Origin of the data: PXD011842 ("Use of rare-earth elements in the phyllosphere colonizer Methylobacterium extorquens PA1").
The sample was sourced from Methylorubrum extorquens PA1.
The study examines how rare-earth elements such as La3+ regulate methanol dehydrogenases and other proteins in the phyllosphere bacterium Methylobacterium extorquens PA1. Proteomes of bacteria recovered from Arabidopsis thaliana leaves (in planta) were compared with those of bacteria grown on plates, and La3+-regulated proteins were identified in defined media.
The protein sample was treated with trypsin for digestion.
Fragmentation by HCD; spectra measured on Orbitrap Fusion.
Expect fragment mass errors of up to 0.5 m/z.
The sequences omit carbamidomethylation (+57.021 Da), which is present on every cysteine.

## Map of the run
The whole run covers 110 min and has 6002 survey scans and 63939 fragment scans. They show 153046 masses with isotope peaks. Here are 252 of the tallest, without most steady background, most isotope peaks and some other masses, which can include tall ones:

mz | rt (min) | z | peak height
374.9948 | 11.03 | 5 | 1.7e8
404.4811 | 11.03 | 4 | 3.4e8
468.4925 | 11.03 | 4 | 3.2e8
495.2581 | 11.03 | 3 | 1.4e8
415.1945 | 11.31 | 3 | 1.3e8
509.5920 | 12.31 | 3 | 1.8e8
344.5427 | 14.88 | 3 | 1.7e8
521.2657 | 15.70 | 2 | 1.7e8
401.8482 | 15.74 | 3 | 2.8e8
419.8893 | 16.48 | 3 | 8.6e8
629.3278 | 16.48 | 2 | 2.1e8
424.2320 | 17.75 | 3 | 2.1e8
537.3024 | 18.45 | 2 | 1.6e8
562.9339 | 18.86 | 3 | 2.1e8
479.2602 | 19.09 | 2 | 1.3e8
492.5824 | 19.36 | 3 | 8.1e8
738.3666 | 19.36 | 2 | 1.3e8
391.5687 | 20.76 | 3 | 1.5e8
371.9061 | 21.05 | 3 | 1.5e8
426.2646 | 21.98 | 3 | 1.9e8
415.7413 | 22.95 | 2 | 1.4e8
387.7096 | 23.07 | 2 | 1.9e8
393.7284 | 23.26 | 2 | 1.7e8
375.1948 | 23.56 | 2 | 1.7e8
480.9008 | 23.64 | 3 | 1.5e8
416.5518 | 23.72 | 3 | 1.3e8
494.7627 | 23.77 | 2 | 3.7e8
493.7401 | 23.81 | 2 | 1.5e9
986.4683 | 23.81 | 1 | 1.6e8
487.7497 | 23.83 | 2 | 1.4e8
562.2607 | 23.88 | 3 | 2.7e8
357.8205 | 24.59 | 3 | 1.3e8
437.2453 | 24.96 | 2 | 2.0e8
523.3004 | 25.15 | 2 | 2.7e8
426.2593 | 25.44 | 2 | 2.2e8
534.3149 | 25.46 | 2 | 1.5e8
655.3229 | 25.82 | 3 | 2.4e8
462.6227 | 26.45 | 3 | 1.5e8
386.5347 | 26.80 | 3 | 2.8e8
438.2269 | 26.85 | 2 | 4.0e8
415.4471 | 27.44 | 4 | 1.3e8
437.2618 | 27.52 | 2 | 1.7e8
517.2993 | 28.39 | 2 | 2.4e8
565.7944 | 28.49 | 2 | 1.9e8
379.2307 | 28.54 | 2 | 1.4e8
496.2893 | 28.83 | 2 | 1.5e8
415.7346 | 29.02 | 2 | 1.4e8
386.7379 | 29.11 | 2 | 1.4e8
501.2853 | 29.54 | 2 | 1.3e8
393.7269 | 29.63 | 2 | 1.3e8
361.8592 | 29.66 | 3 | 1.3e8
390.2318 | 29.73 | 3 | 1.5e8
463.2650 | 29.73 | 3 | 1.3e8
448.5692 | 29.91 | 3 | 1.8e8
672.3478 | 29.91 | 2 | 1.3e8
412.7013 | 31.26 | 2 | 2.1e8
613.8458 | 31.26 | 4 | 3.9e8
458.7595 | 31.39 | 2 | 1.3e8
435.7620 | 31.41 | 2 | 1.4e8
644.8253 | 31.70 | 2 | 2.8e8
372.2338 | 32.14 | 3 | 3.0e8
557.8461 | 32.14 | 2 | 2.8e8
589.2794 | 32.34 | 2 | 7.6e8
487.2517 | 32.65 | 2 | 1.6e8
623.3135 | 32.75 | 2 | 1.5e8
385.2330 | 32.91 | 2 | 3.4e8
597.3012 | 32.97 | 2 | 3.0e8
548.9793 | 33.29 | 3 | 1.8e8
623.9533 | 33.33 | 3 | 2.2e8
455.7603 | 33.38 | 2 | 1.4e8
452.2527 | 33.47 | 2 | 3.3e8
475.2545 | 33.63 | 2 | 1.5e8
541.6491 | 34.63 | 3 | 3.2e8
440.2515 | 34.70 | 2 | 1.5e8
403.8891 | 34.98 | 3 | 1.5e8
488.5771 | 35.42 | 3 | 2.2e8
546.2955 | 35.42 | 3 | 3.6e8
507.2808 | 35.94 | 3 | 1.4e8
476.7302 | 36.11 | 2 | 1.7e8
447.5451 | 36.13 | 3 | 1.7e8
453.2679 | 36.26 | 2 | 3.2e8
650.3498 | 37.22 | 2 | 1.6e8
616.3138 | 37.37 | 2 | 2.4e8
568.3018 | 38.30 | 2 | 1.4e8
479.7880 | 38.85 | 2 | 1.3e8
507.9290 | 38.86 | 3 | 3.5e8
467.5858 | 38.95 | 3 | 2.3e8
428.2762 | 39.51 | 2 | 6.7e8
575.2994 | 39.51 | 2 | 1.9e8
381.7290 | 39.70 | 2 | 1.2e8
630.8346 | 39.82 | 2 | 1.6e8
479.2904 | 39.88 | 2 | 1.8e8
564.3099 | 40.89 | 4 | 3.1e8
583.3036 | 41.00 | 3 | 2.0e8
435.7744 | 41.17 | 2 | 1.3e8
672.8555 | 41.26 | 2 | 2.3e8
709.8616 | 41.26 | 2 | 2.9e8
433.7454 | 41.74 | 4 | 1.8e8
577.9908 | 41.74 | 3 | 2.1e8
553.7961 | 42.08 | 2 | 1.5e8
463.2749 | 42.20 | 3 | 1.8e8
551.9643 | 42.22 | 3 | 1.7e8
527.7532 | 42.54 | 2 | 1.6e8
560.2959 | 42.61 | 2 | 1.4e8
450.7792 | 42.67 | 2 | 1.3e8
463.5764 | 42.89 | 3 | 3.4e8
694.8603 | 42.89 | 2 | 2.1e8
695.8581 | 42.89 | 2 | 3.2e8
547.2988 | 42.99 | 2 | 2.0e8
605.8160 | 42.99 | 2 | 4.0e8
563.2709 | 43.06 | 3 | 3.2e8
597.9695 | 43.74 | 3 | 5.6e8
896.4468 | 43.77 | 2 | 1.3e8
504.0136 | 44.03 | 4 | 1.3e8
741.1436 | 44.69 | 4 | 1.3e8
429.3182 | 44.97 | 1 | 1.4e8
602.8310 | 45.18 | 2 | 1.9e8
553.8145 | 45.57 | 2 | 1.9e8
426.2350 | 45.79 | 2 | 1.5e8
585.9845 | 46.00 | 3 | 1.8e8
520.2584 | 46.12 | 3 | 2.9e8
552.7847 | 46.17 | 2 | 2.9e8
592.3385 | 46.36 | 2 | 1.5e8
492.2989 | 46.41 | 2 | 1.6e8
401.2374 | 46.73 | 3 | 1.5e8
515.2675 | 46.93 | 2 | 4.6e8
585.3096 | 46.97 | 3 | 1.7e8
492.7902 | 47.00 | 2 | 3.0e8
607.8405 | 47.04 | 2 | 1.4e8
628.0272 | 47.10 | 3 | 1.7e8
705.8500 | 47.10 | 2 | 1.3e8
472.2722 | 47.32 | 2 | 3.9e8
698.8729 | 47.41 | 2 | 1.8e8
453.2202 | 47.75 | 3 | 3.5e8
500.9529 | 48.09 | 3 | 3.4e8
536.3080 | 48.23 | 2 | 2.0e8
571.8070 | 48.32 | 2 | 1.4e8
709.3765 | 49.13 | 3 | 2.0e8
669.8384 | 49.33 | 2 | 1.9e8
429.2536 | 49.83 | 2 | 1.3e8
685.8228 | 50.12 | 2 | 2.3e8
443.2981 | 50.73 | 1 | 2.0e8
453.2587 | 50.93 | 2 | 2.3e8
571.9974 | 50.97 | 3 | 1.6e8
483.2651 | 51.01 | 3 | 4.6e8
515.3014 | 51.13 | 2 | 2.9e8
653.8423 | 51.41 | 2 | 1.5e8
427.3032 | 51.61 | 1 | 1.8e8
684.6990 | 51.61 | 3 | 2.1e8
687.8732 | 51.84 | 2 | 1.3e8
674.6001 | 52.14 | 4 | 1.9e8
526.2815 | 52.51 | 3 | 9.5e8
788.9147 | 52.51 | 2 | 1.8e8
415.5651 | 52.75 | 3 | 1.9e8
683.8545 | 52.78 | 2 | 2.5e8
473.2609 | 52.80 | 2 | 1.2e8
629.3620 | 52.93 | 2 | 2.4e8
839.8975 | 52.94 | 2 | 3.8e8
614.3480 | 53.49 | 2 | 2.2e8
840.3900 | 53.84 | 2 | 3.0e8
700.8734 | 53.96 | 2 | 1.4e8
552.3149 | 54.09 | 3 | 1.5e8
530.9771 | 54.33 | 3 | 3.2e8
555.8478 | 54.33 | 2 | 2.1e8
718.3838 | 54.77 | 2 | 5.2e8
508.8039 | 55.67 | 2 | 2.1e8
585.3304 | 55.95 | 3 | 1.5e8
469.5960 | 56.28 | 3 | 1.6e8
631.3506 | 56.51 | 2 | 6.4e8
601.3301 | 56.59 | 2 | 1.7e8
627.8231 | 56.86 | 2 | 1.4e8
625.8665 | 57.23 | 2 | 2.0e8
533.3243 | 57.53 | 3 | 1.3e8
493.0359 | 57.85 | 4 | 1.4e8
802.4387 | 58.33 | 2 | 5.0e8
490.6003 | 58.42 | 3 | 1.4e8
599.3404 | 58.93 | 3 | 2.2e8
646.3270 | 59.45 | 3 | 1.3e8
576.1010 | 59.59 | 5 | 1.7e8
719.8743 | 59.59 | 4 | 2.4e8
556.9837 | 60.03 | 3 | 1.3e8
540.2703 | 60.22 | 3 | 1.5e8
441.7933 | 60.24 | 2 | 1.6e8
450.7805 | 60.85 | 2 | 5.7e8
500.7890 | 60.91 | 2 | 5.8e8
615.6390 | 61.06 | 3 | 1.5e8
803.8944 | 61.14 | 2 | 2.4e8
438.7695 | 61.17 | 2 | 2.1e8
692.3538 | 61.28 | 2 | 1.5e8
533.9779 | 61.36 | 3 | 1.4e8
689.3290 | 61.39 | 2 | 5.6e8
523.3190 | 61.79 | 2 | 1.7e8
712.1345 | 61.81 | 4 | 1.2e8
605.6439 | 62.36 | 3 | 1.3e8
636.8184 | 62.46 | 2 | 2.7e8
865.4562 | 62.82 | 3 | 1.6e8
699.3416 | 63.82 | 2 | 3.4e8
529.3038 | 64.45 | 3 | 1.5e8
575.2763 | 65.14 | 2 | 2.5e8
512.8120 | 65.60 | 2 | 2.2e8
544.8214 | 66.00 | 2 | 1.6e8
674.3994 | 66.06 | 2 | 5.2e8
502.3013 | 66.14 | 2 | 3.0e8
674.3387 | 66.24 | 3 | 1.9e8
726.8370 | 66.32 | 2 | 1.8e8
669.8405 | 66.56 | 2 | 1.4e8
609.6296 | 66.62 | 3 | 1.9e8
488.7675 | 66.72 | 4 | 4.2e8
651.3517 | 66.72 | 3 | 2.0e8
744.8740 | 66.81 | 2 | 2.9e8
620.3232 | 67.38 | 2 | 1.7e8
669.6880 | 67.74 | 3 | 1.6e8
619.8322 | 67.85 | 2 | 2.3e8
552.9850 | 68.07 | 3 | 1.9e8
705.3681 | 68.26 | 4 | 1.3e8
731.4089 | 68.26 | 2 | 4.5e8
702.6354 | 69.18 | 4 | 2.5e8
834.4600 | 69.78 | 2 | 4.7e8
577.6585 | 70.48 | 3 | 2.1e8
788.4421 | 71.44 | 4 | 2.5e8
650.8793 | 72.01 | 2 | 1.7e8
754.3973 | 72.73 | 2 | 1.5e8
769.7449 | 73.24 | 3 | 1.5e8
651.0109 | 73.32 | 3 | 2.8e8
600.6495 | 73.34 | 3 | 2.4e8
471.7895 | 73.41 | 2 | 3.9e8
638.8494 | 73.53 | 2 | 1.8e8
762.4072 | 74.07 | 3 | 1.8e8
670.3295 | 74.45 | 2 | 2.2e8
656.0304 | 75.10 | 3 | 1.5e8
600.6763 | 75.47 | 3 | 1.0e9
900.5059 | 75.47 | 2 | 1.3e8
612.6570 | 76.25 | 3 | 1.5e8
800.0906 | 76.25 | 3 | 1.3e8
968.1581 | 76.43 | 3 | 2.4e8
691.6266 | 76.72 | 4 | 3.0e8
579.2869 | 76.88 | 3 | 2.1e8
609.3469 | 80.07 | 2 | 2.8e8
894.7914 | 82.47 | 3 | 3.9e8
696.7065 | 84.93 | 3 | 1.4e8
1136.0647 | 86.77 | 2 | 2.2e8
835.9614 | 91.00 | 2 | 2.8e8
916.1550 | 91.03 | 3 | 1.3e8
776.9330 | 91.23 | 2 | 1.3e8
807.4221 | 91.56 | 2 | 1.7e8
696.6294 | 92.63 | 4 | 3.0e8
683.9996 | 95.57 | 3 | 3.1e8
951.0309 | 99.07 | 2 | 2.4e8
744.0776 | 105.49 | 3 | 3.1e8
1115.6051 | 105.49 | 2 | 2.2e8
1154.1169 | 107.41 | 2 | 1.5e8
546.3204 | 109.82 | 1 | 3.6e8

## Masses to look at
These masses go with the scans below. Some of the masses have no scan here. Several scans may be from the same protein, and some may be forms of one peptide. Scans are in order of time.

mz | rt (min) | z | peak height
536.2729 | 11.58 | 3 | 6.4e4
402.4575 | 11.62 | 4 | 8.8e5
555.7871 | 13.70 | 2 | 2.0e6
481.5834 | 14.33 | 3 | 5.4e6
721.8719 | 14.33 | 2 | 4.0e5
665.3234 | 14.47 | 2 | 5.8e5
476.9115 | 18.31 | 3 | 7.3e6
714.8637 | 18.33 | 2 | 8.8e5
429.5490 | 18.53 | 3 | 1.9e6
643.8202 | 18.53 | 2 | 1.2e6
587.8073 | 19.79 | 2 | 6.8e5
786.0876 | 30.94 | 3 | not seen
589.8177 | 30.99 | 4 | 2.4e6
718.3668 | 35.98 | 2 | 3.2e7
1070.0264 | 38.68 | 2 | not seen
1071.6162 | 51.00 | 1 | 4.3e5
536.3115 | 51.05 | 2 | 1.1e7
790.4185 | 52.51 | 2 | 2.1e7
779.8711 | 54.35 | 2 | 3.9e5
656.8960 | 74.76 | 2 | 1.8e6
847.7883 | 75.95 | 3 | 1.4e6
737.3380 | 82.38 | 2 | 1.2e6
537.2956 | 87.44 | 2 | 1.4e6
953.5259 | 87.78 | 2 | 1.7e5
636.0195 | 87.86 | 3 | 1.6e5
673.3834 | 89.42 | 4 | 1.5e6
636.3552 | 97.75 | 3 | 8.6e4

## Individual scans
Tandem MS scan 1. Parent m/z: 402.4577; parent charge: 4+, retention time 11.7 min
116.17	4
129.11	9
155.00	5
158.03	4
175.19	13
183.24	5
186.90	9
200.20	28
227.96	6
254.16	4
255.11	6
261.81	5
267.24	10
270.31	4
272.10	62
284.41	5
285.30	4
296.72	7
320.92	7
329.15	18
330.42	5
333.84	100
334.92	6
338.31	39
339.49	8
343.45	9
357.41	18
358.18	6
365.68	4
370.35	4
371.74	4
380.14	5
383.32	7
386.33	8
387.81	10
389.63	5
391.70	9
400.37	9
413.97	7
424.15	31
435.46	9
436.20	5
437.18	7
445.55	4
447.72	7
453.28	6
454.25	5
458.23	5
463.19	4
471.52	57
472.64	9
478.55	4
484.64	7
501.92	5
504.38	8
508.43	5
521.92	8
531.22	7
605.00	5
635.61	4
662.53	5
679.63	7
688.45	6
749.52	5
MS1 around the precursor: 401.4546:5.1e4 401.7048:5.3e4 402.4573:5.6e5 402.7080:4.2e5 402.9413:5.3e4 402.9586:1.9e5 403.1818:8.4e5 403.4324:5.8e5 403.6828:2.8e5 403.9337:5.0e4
Fragment matches:
175.19 y1 +R
338.31 y2 +Y
453.28 y3 +D
400.37 b3 +SRR
357.41 b6++ +PSE
471.52 b8++ +ID
424.15 b11+++ +GRD
333.84 b9+++ or y5++
Best match: SRRPSEIDGRDYR
Match probability: 0.90
Source protein: Guanylate kinase (gmk, A0A1S1P5K1, Methylorubrum extorquens)

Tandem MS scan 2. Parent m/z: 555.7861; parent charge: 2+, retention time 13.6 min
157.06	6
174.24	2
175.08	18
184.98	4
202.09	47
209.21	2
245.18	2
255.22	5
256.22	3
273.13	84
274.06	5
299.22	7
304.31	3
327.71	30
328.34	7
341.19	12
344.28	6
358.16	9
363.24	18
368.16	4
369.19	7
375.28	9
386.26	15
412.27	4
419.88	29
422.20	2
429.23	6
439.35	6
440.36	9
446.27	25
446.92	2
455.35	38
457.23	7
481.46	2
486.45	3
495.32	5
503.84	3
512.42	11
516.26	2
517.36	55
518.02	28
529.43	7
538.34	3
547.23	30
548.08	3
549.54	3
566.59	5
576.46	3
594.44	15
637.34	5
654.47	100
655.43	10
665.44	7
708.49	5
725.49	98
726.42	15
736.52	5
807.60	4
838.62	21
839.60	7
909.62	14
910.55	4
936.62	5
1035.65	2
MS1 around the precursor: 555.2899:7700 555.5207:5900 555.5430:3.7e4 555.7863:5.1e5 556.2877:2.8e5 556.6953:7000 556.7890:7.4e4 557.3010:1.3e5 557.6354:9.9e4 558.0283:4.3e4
Fragment matches:
175.08 y1 +R
304.31 y2 +E
375.28 y3 +A
446.27 y4 +A
517.36 y5 +A
654.47 y6 +H
327.71 y6++
725.49 y7 +A
363.24 y7++
838.62 y8 +L
419.88 y8++
909.62 y9 +A
455.35 y9++
512.42 y10++ +N
202.09 b2 +SN
273.13 b3 +A
386.26 b4 +L
457.23 b5 +A
594.44 b6 +H
665.44 b7 +A
736.52 b8 +A
807.60 b9 +A
936.62 b10 +E
184.98 b2-NH3
255.22 b3-H2O
368.16 b4-H2O
369.19 b4-NH3
439.35 b5-H2O
440.36 b5-NH3
576.46 b6-H2O
174.24 a2
245.18 a3
358.16 y3-NH3 or a4
547.23 precursor-H2O++
655.43 y6 iso1
726.42 y7 iso1
839.60 y8 iso1
910.55 y9 iso1
Best match: SNALAHAAAER
Match probability: 0.99
Source protein: Chromosomal replication initiator protein DnaA (dnaA, B7L000, Methylorubrum extorquens)

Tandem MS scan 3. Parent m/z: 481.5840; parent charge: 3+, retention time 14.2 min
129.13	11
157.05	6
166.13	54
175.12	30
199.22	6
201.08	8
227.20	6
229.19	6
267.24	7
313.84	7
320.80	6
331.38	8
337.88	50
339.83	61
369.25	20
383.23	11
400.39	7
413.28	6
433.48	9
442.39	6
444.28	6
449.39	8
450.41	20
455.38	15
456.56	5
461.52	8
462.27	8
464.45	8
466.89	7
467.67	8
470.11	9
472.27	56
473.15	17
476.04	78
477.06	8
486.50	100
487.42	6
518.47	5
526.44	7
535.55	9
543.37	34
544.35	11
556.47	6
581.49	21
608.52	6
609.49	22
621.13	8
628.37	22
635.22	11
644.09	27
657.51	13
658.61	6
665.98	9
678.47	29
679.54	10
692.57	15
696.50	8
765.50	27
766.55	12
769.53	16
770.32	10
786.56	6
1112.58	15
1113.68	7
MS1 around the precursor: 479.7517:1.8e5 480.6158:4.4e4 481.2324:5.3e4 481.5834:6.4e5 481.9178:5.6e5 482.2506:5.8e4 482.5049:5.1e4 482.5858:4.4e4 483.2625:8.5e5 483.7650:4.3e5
Fragment matches:
175.12 y1 +R
331.38 y2 +R
166.13 y2++
337.88 y5++ +TIE
486.50 y8++ +APE
608.52 y10++ +ED
644.09 y11++ +A
472.27 b4
543.37 b5 +A
320.80 b6++ +P
769.53 b7 +E
1112.58 b10 +TIE
657.51 y5-NH3
786.56 y6-NH3
129.13 a1
444.28 a4
473.15 b4 iso1
544.35 b5 iso1
658.61 y5-NH3 iso1
1113.68 b10 iso1
Best match: RAEDAPETIERR
Match probability: 0.99
Source protein: Guanylate kinase (gmk, A0A1S1P5K1, Methylorubrum extorquens)

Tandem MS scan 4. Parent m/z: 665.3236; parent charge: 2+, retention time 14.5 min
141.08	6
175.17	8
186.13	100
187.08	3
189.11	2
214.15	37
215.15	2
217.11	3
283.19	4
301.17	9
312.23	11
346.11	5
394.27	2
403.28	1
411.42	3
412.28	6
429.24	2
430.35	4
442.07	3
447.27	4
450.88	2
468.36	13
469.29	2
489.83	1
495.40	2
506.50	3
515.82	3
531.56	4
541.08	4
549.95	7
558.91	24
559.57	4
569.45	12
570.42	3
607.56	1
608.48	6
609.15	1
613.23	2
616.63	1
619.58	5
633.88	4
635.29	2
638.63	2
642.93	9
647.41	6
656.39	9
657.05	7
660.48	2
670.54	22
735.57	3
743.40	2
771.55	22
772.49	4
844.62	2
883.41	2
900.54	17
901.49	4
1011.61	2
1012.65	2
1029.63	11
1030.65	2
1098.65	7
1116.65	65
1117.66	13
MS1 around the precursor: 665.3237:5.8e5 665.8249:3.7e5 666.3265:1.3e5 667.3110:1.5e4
Fragment matches:
175.17 y1 +R
559.57 y5
569.45 b5
771.55 b7 +SD
429.24 y4-NH3
570.42 b5 iso1
772.49 b7 iso1
Best match: ADREPSDIAEAR
Match probability: 0.35
Source protein: Transposase (TK0001_1034, A0A2N9AJU9, Methylorubrum extorquens), if the peptide is right

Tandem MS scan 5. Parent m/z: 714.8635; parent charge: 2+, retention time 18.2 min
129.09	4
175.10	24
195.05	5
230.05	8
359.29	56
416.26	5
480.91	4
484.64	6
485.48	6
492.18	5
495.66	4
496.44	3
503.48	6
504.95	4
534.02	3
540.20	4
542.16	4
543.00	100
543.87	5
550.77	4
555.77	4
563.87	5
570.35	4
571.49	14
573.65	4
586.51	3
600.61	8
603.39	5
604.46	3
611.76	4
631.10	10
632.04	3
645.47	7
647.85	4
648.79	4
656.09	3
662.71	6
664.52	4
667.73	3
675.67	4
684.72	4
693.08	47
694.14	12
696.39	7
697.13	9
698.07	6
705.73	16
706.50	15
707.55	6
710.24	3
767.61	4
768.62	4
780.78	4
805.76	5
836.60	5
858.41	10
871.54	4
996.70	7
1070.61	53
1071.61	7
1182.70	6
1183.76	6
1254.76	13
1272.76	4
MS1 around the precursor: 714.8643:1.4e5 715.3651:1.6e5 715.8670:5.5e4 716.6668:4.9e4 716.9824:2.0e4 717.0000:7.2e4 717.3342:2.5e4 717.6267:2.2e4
Fragment matches:
175.10 y1 +R
359.29 y3 +IA
571.49 y5 +PD
543.00 y10++
600.61 y11++ +D
664.52 y12++ +Q
230.05 b2 +TQ
416.26 b4 +DA
645.47 b6 +TQ
858.41 b8 +GR
1070.61 b10 +PD
1254.76 b12 +IA
1182.70 y11-NH3
705.73 precursor-H2O++
1071.61 b10 iso1
Best match: TQDATQGRPDIAR
Match probability: 0.99
Source protein: Guanylate kinase (gmk, A0A1S1P5K1, Methylorubrum extorquens)

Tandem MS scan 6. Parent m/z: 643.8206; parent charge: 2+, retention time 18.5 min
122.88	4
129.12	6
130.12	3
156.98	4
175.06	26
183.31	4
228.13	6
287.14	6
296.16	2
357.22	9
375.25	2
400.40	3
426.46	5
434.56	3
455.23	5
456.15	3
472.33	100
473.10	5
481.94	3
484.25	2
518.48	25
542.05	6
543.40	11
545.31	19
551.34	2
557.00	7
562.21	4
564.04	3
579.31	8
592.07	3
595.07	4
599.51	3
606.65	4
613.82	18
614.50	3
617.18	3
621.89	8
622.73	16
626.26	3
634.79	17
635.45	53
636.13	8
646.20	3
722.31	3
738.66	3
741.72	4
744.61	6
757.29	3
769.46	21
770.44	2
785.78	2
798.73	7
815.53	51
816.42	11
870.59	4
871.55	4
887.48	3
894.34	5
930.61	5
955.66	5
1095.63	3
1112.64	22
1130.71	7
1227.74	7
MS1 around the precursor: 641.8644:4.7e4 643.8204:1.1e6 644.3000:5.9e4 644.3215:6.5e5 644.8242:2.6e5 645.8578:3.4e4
Against scan 3, this peptide measures about 156.10 Da lighter. Shared peaks include scan 3's b4, b5, b7, b10 and y1.
Fragment matches:
175.06 y1 +R
518.48 y4 +TIE
744.61 y6 +PE
815.53 y7 +A
930.61 y8 +D
1130.71 y10 +AE
228.13 b2 +RA
357.22 b3 +E
472.33 b4 +D
543.40 b5 +A
769.46 b7 +PE
870.59 b8 +T
1112.64 b10 +IE
287.14 y2-NH3
400.40 y3-NH3
455.23 b4-NH3
1095.63 b10-NH3
129.12 a1
634.79 precursor-H2O++
770.44 b7 iso1
816.42 y7 iso1
Best match: RAEDAPETIER
Match probability: 0.99
Source protein: Guanylate kinase (gmk, A0A1S1P5K1, Methylorubrum extorquens)

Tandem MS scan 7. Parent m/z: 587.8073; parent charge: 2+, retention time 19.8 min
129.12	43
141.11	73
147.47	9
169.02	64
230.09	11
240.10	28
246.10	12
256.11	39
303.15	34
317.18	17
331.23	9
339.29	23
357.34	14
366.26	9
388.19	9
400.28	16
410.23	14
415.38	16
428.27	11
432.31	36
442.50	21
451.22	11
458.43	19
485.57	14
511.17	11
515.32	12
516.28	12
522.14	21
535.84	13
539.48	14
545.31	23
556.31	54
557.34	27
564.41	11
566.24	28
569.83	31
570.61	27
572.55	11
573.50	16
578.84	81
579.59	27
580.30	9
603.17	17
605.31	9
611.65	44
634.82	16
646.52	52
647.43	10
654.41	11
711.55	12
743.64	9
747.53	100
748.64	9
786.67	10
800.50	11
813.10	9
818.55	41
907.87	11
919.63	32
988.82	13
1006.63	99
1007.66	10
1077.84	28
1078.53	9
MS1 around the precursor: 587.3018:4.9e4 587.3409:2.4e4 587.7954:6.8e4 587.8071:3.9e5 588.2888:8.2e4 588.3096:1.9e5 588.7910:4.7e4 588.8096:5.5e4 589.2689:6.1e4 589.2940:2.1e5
Fragment matches:
303.15 y2 +QR
432.31 y3 +E
545.31 y4 +I
646.52 y5 +T
747.53 y6 +T
818.55 y7 +A
919.63 y8 +T
1006.63 y9 +S
1077.84 y10 +A
539.48 y10++
169.02 b2 +PA
256.11 b3 +S
357.34 b4 +T
428.27 b5 +A
743.64 b8 +TTI
415.38 y3-NH3
800.50 y7-H2O
339.29 b4-H2O
141.11 a2
578.84 precursor-H2O++
647.43 y5 iso1
748.64 y6 iso1
1007.66 y9 iso1
Best match: PASTATTIEQR
Match probability: 0.90

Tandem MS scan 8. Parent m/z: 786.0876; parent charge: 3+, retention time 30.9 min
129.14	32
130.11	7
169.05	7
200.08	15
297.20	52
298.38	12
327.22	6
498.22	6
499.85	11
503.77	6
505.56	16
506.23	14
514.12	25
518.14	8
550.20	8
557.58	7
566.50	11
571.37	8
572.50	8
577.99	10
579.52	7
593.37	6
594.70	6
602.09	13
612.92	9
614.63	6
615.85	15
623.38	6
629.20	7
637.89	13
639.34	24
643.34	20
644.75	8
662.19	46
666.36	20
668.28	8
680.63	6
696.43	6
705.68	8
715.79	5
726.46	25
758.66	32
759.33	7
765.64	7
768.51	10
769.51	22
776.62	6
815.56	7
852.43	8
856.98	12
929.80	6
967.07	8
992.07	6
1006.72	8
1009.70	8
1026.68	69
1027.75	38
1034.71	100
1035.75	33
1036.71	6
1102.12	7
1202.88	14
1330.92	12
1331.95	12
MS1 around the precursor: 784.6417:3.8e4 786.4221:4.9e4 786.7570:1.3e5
Fragment matches:
815.56 y8
1026.68 y10 +PN
514.12 y10++
577.99 y11++ +K
662.19 y13++ +PA
623.38 b7
518.14 b12++
566.50 b13++ +P
1202.88 b14 +A
602.09 b14++
1330.92 b15 +K
666.36 b15++
726.46 y7-H2O
1009.70 y10-NH3
557.58 b13-H2O++
1034.71 b12 or b23++
1027.75 y10 iso1
1331.95 b15 iso1
Best match: GPSGPARPSAGVPAKPNATSGPLNR
Match probability: 0.90
Source protein: Chromosomal replication initiator protein DnaA (dnaA, B7L000, Methylorubrum extorquens)

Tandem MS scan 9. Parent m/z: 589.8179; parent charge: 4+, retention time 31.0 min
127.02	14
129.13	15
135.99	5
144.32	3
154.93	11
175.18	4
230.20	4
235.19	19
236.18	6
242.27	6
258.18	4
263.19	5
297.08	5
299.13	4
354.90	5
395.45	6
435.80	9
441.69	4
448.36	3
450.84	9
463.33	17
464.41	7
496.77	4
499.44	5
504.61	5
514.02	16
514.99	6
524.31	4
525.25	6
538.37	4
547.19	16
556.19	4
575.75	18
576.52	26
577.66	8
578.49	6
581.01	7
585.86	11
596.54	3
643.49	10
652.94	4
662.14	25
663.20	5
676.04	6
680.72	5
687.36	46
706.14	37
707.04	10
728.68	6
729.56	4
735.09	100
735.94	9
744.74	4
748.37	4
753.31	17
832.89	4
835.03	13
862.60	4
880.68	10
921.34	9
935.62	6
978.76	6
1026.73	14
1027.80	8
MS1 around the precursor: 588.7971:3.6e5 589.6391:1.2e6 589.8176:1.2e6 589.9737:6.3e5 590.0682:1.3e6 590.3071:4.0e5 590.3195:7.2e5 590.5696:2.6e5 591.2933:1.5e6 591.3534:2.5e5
Same neutral mass as scan 8, in a different charge state and at about the same time. Recurring here: that scan's y10, y10++ and y13++.
Fragment matches:
175.18 y1 +R
499.44 y4 +PLN
643.49 y6 +SG
1026.73 y10
514.02 y10++
662.14 y13++ +PAK
735.09 y23+++
242.27 b3 +GPS
299.13 b4 +G
935.62 b11
1027.80 y10 iso1
Best match: GPSGPARPSAGVPAKPNATSGPLNR
Match probability: 0.99
Source protein: Chromosomal replication initiator protein DnaA (dnaA, B7L000, Methylorubrum extorquens)

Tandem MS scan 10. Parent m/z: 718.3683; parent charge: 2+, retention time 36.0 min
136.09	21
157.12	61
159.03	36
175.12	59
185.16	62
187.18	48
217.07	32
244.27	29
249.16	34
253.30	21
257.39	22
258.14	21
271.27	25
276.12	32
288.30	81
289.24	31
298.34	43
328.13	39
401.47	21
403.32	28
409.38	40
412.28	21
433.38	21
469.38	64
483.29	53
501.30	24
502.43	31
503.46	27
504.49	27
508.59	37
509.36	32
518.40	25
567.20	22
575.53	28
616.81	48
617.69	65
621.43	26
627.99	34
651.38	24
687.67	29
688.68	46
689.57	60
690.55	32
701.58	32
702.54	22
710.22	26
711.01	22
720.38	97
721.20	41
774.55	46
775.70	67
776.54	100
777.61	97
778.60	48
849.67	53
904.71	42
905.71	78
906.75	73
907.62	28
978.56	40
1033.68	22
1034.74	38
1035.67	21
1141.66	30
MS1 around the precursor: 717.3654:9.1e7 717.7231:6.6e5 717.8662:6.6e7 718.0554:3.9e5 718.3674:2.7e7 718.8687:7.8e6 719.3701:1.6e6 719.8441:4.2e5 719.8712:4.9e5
Fragment matches:
175.12 y1 +R
1033.68 y9
403.32 b4
502.43 b5 +V
157.12 y1-H2O
271.27 y2-NH3
401.47 y7-H2O++
288.30 y2 or b3
Best match: LSSDVDEITSTIR
Match probability: 0.45
Source protein: MarR family transcriptional regulator (KEC54_09140, A0AAX3WNQ6, Methylorubrum extorquens), if the peptide is right

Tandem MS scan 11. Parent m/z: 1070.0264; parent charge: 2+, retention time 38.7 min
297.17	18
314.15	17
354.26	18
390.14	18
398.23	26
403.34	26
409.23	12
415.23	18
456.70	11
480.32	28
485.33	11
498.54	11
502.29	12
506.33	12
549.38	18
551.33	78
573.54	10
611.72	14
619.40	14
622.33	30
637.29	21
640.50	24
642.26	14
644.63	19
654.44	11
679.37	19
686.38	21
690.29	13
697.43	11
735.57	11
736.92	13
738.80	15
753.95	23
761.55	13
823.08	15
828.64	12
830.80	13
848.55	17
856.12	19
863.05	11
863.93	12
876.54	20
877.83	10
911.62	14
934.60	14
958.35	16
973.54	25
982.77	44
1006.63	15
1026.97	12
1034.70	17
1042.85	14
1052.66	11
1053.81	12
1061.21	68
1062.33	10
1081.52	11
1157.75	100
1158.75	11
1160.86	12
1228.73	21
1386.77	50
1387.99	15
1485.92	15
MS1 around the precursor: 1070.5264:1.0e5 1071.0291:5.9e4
Fragment matches:
390.14 y4
876.54 y9
973.54 y10 +P
1157.75 y12 +PS
1228.73 y13 +A
1386.77 y15 +SA
1485.92 y16 +V
863.05 y19++ +PAA
314.15 b3 +QGQ
415.23 b4 +T
654.44 b7 +PAA
911.62 b10 +VSA
982.77 b11 +A
297.17 b3-NH3
398.23 b4-NH3
637.29 b7-NH3
735.57 b8-H2O
1061.21 precursor-H2O++
1158.75 y12 iso1
Best match: QGQTPAAVSAAPSPQATADAGSR
Match probability: 0.90
Source protein: RND efflux transporter, MFP subunit (TK0001_6064, A0A2N9AZ80, Methylorubrum extorquens)

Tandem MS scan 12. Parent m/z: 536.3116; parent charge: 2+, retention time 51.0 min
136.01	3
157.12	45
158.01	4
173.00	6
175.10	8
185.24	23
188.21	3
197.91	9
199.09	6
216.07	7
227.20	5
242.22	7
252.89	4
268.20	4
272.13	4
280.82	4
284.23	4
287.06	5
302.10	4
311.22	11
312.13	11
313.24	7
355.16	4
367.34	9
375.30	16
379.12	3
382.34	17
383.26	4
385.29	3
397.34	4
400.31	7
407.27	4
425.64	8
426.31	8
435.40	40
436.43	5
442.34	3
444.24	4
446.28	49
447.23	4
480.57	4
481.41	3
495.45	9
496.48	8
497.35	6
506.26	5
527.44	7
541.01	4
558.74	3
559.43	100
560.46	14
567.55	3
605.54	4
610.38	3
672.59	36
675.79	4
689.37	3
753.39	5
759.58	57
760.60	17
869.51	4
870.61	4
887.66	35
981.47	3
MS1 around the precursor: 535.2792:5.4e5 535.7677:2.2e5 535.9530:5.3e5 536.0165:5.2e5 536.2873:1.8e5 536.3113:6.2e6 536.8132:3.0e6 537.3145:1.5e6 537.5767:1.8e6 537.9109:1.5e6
Fragment matches:
175.10 y1 +R
375.30 y3 +AE
446.28 y4 +A
559.43 y5 +L
672.59 y6 +I
759.58 y7 +S
887.66 y8 +Q
185.24 b2 +AL
400.31 b4 +QS
435.40 y8-H2O++
382.34 b4-H2O
495.45 b5-H2O
157.12 a2 or y1-H2O
527.44 precursor-H2O++
447.23 y4 iso1
560.46 y5 iso1
760.60 y7 iso1
Best match: ALQSILAAER
Match probability: 0.99
Source protein: Guanylate kinase (gmk, A0A1S1P5K1, Methylorubrum extorquens)

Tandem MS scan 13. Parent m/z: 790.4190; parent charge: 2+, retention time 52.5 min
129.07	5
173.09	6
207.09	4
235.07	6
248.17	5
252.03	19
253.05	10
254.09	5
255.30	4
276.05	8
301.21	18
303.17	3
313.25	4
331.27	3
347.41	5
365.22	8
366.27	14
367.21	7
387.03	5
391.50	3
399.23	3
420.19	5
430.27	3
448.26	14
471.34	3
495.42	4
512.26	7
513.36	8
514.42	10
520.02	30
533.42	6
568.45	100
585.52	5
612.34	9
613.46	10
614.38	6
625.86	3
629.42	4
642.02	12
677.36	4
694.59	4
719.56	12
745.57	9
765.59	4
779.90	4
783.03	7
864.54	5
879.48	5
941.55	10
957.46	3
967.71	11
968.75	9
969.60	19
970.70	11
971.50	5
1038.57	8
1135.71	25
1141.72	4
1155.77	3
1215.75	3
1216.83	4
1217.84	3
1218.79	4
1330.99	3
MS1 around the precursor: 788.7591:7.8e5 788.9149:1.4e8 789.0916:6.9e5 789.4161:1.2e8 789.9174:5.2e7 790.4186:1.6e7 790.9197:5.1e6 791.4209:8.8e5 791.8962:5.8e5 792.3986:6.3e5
Fragment matches: none
Best match: none found

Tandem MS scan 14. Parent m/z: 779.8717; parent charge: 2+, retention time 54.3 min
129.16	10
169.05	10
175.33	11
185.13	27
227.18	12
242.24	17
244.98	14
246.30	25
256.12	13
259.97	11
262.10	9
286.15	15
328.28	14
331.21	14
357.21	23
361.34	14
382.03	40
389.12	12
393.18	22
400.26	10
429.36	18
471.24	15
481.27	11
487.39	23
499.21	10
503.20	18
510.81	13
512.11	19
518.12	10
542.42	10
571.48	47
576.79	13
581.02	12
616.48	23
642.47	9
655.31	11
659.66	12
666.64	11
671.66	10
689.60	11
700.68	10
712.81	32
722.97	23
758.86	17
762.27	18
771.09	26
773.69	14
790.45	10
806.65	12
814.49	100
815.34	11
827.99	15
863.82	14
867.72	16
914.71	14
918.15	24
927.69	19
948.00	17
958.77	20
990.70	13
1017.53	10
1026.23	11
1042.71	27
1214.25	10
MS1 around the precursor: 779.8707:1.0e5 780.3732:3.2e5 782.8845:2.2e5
Fragment matches:
175.33 y1 +R
246.30 y2 +A
361.34 y3 +D
571.48 y5 +PL
642.47 y6 +A
814.49 y8 +N[Deamidated]G
927.69 y9 +L
1042.71 y10 +D
331.21 b4
242.24 b3-H2O
400.26 b5-H2O
771.09 precursor-H2O++
815.34 y8 iso1
Best match: GDSASVDLN[Deamidated]GAPLDAR
Match probability: 0.85
Source protein: Chromosomal replication initiator protein DnaA (dnaA, B7L000, Methylorubrum extorquens)

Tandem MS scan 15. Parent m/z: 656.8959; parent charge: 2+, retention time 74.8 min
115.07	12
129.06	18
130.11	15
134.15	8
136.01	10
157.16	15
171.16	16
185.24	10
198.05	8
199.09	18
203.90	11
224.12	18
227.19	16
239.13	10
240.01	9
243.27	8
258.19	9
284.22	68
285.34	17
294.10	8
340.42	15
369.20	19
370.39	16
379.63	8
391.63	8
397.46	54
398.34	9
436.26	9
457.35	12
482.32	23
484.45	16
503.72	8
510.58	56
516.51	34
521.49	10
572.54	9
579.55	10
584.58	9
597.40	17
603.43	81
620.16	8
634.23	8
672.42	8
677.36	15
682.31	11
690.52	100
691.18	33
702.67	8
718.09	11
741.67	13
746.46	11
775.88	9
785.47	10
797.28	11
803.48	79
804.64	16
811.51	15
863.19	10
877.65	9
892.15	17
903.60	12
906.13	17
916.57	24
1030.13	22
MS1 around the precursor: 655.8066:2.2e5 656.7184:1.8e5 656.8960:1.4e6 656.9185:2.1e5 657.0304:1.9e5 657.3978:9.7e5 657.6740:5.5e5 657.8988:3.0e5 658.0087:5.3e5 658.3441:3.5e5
Fragment matches:
516.51 y6
603.43 y7 +S
690.52 y8 +S
803.48 y9 +L
916.57 y10 +I
171.16 b2 +GL
284.22 b3 +I
397.46 b4 +L
510.58 b5 +I
258.19 y3-NH3
294.10 y7-NH3++
672.42 y8-H2O
398.34 b4 iso1
804.64 y9 iso1
Best match: GLILILSSPSGAGK
Match probability: 0.99
Source protein: Guanylate kinase (gmk, A0A1S1P5K1, Methylorubrum extorquens)

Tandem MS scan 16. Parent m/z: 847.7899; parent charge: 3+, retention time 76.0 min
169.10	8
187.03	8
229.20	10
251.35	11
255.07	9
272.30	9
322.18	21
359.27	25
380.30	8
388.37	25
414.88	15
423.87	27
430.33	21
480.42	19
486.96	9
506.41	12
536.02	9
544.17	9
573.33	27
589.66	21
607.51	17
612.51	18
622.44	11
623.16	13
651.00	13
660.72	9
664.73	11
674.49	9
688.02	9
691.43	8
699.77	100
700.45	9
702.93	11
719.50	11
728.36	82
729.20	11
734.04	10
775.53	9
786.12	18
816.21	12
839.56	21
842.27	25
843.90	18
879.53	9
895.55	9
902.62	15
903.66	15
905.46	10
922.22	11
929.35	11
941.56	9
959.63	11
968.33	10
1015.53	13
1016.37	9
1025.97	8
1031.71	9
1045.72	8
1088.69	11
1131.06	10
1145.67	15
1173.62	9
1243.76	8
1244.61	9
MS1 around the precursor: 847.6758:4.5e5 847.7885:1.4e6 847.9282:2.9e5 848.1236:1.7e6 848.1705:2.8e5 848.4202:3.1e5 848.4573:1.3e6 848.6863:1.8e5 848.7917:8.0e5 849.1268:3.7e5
Fragment matches:
272.30 y2 +PR
359.27 y3 +S
430.33 y4 +A
902.62 y8
1015.53 y9 +I
1243.76 y11 +PM
622.44 y11++
651.00 y12++ +G
699.77 y13++ +P
728.36 y14++ +G
968.33 y19++
251.35 b2 +LH
322.18 b3 +A
506.41 b5 +IA
607.51 b6 +T
775.53 b8 +PA
388.37 b8++
423.87 b9++ +A
959.63 b10 +L
480.42 b10++
941.56 b10-H2O
1016.37 y9 iso1
Best match: LHAIATPAALQGPGPMIETEIASPR
Match probability: 0.99
Source protein: Chromosomal replication initiator protein DnaA (dnaA, B7L000, Methylorubrum extorquens)

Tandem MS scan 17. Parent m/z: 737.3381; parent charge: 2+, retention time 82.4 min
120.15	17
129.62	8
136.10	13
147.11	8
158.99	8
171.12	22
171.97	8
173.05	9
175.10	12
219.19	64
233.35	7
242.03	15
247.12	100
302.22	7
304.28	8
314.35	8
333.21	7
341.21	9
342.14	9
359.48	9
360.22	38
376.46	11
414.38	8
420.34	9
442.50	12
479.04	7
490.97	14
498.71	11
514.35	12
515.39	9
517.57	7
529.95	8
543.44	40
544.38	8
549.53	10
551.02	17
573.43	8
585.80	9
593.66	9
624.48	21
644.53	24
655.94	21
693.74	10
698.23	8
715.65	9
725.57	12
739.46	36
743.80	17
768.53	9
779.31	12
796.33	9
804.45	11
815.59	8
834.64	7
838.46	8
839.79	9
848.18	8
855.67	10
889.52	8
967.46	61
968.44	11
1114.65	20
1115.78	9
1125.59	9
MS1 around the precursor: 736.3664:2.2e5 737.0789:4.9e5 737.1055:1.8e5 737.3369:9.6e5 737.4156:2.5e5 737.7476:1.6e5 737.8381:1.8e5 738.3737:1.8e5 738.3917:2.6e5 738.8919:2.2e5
Fragment matches:
175.10 y1 +R
333.21 y3 +GT
624.48 y5 +YQ
739.46 y6 +D
967.46 y8 +DI
1114.65 y9 +F
247.12 b2 +DM
360.22 b3 +I
834.64 y7-H2O
219.19 a2
120.15 Imm-F
136.10 Imm-Y
968.44 y8 iso1
1115.78 y9 iso1
Best match: DMIFDIDYQGTR
Match probability: 0.99
Source protein: Guanylate kinase (gmk, A0A1S1P5K1, Methylorubrum extorquens)

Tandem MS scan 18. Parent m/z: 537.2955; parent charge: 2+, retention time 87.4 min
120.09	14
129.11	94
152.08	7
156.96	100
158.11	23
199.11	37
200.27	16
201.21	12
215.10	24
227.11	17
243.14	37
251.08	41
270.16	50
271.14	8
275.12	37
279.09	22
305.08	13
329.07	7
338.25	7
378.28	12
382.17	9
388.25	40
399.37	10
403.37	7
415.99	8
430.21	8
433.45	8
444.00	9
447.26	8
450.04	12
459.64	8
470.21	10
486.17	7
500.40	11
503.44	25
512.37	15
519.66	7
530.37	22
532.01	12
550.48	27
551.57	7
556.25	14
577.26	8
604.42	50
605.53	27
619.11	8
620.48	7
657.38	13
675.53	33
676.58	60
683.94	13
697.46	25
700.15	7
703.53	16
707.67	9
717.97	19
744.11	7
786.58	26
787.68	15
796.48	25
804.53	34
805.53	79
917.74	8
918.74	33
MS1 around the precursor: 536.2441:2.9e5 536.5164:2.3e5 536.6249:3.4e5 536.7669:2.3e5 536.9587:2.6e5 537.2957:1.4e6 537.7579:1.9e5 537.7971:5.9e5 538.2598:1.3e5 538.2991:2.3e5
Fragment matches:
675.53 y5
338.25 y5++
804.53 y6 +E
917.74 y7 +L
459.64 y7++
270.16 b2 +RL
399.37 b3 +E
657.38 y5-H2O
786.58 y6-H2O
382.17 b3-NH3
129.11 a1
787.68 y6-H2O iso1
Best match: RLERESQR
Match probability: 0.70
Other contenders: RLSWNEIR - 0.05
Different peptides fit this precursor.
Source protein: Transposase (TK0001_1034, A0A2N9AJU9, Methylorubrum extorquens), if the peptide is right

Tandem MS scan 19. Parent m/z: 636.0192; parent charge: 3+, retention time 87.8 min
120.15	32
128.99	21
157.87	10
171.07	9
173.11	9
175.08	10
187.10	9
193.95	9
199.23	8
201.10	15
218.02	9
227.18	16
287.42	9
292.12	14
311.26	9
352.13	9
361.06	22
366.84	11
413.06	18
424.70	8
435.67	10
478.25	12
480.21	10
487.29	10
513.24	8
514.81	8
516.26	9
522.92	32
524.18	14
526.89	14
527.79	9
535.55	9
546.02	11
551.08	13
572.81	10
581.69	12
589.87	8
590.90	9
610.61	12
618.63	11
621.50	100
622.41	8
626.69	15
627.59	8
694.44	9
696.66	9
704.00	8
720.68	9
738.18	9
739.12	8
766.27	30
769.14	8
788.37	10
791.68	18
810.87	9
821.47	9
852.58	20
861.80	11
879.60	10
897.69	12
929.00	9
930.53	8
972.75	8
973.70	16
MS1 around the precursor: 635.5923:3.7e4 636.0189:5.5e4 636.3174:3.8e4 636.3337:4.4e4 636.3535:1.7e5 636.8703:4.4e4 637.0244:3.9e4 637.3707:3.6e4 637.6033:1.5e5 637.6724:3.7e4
Fragment matches:
175.08 y1 +R
621.50 y5
720.68 y6 +V
361.06 y6++
791.68 y7 +A
227.18 b2 +LI
897.69 b9
522.92 b10++ +F
199.23 a2
120.15 Imm-F
622.41 y5 iso1
Best match: LIAEQGATIFAAVPSVYR
Match probability: 0.90
Source protein: AMP-binding protein (KEC54_01480, A0AAX3WIE2, Methylorubrum extorquens)

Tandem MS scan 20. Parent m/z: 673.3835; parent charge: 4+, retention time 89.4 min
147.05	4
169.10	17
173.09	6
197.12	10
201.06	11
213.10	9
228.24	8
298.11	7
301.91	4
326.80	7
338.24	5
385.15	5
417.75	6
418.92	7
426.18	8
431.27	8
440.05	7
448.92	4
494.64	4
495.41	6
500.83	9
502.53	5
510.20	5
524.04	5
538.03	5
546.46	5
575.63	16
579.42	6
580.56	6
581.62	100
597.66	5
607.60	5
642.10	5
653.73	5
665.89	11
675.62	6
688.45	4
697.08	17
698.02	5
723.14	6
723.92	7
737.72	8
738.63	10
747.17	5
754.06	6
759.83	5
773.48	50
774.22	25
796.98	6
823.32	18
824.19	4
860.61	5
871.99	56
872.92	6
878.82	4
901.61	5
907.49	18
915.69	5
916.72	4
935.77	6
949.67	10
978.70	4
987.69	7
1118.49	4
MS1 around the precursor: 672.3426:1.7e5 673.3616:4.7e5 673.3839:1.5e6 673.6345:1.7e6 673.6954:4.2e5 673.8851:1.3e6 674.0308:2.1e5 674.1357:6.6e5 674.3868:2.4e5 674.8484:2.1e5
Fragment matches:
147.05 y1 +K
915.69 y8
773.48 y14++
823.32 y15++ +V
581.62 y16+++ +P
907.49 y17++ +A
935.77 y18++ +G
298.11 b3 +LLA
949.67 b10
Best match: LLAHATLTGAPVTVETAETAIRDLVK
Match probability: 0.99
Source protein: Chromosomal replication initiator protein DnaA (dnaA, B7L000, Methylorubrum extorquens)

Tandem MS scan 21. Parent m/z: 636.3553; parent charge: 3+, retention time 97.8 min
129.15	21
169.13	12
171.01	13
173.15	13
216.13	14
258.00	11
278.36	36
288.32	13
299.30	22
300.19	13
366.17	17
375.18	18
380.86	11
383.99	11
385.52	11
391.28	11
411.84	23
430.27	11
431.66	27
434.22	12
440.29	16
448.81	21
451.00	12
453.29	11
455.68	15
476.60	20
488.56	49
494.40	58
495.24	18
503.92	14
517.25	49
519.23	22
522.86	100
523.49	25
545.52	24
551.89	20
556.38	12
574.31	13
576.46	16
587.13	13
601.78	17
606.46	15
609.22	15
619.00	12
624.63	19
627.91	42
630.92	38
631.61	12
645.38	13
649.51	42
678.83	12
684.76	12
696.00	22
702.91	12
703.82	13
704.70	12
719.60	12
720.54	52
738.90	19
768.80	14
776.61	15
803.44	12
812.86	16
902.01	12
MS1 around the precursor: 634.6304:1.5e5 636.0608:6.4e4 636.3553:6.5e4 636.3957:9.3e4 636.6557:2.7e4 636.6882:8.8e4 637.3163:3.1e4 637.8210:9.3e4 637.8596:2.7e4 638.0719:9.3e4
Fragment matches: none
Best match: unknown

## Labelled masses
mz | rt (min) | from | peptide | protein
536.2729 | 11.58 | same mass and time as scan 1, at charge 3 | SRRPSEIDGRDYR | gmk
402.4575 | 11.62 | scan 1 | SRRPSEIDGRDYR | gmk
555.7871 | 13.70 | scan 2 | SNALAHAAAER | dnaA
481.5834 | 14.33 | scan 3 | RAEDAPETIERR | gmk
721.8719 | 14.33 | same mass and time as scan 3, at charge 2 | RAEDAPETIERR | gmk
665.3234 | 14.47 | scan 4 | ADREPSDIAEAR (only a guess) | Transposase (A0A2N9AJU9), if the peptide is right
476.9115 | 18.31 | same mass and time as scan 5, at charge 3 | TQDATQGRPDIAR | gmk
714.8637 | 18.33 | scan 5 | TQDATQGRPDIAR | gmk
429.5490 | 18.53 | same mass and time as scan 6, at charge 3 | RAEDAPETIER | gmk
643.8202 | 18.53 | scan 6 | RAEDAPETIER | gmk
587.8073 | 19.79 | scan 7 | PASTATTIEQR | -
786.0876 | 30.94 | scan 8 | GPSGPARPSAGVPAKPNATSGPLNR | dnaA
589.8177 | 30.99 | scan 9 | GPSGPARPSAGVPAKPNATSGPLNR | dnaA
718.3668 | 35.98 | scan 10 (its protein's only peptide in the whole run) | LSSDVDEITSTIR (only a guess) | MarR family transcriptional regulator (A0AAX3WNQ6), if the peptide is right (rests on one peptide)
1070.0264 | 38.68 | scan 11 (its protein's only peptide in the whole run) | QGQTPAAVSAAPSPQATADAGSR | RND efflux transporter, MFP subunit (A0A2N9AZ80) (rests on one peptide)
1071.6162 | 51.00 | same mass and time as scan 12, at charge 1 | ALQSILAAER | gmk
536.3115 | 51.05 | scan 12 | ALQSILAAER | gmk
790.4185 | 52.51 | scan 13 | unknown | -
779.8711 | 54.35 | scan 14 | GDSASVDLN[Deamidated]GAPLDAR | dnaA
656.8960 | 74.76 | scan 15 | GLILILSSPSGAGK | gmk
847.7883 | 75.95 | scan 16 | LHAIATPAALQGPGPMIETEIASPR | dnaA
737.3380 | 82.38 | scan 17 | DMIFDIDYQGTR | gmk
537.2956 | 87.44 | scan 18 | RLERESQR (uncertain) | Transposase (A0A2N9AJU9), if the peptide is right
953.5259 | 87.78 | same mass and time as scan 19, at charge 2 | LIAEQGATIFAAVPSVYR | AMP-binding protein (A0AAX3WIE2)
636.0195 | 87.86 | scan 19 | LIAEQGATIFAAVPSVYR | AMP-binding protein (A0AAX3WIE2)
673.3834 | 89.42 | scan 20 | LLAHATLTGAPVTVETAETAIRDLVK | dnaA
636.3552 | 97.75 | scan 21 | unknown | -

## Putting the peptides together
- Scans 1, 3, 5, 6, 12, 15 and 17: 7 peptides of Guanylate kinase (gmk, A0A1S1P5K1, Methylorubrum extorquens). These scans cover residues 2-14, 16-29, 54-66, 109-120, 150-161 and 190-199 of its 223 residues.
- Scans 2, 8, 9, 14, 16 and 20: 5 peptides of Chromosomal replication initiator protein DnaA (dnaA, B7L000, Methylorubrum extorquens). These scans cover residues 99-164, 175-185 and 376-401 of its 501 residues.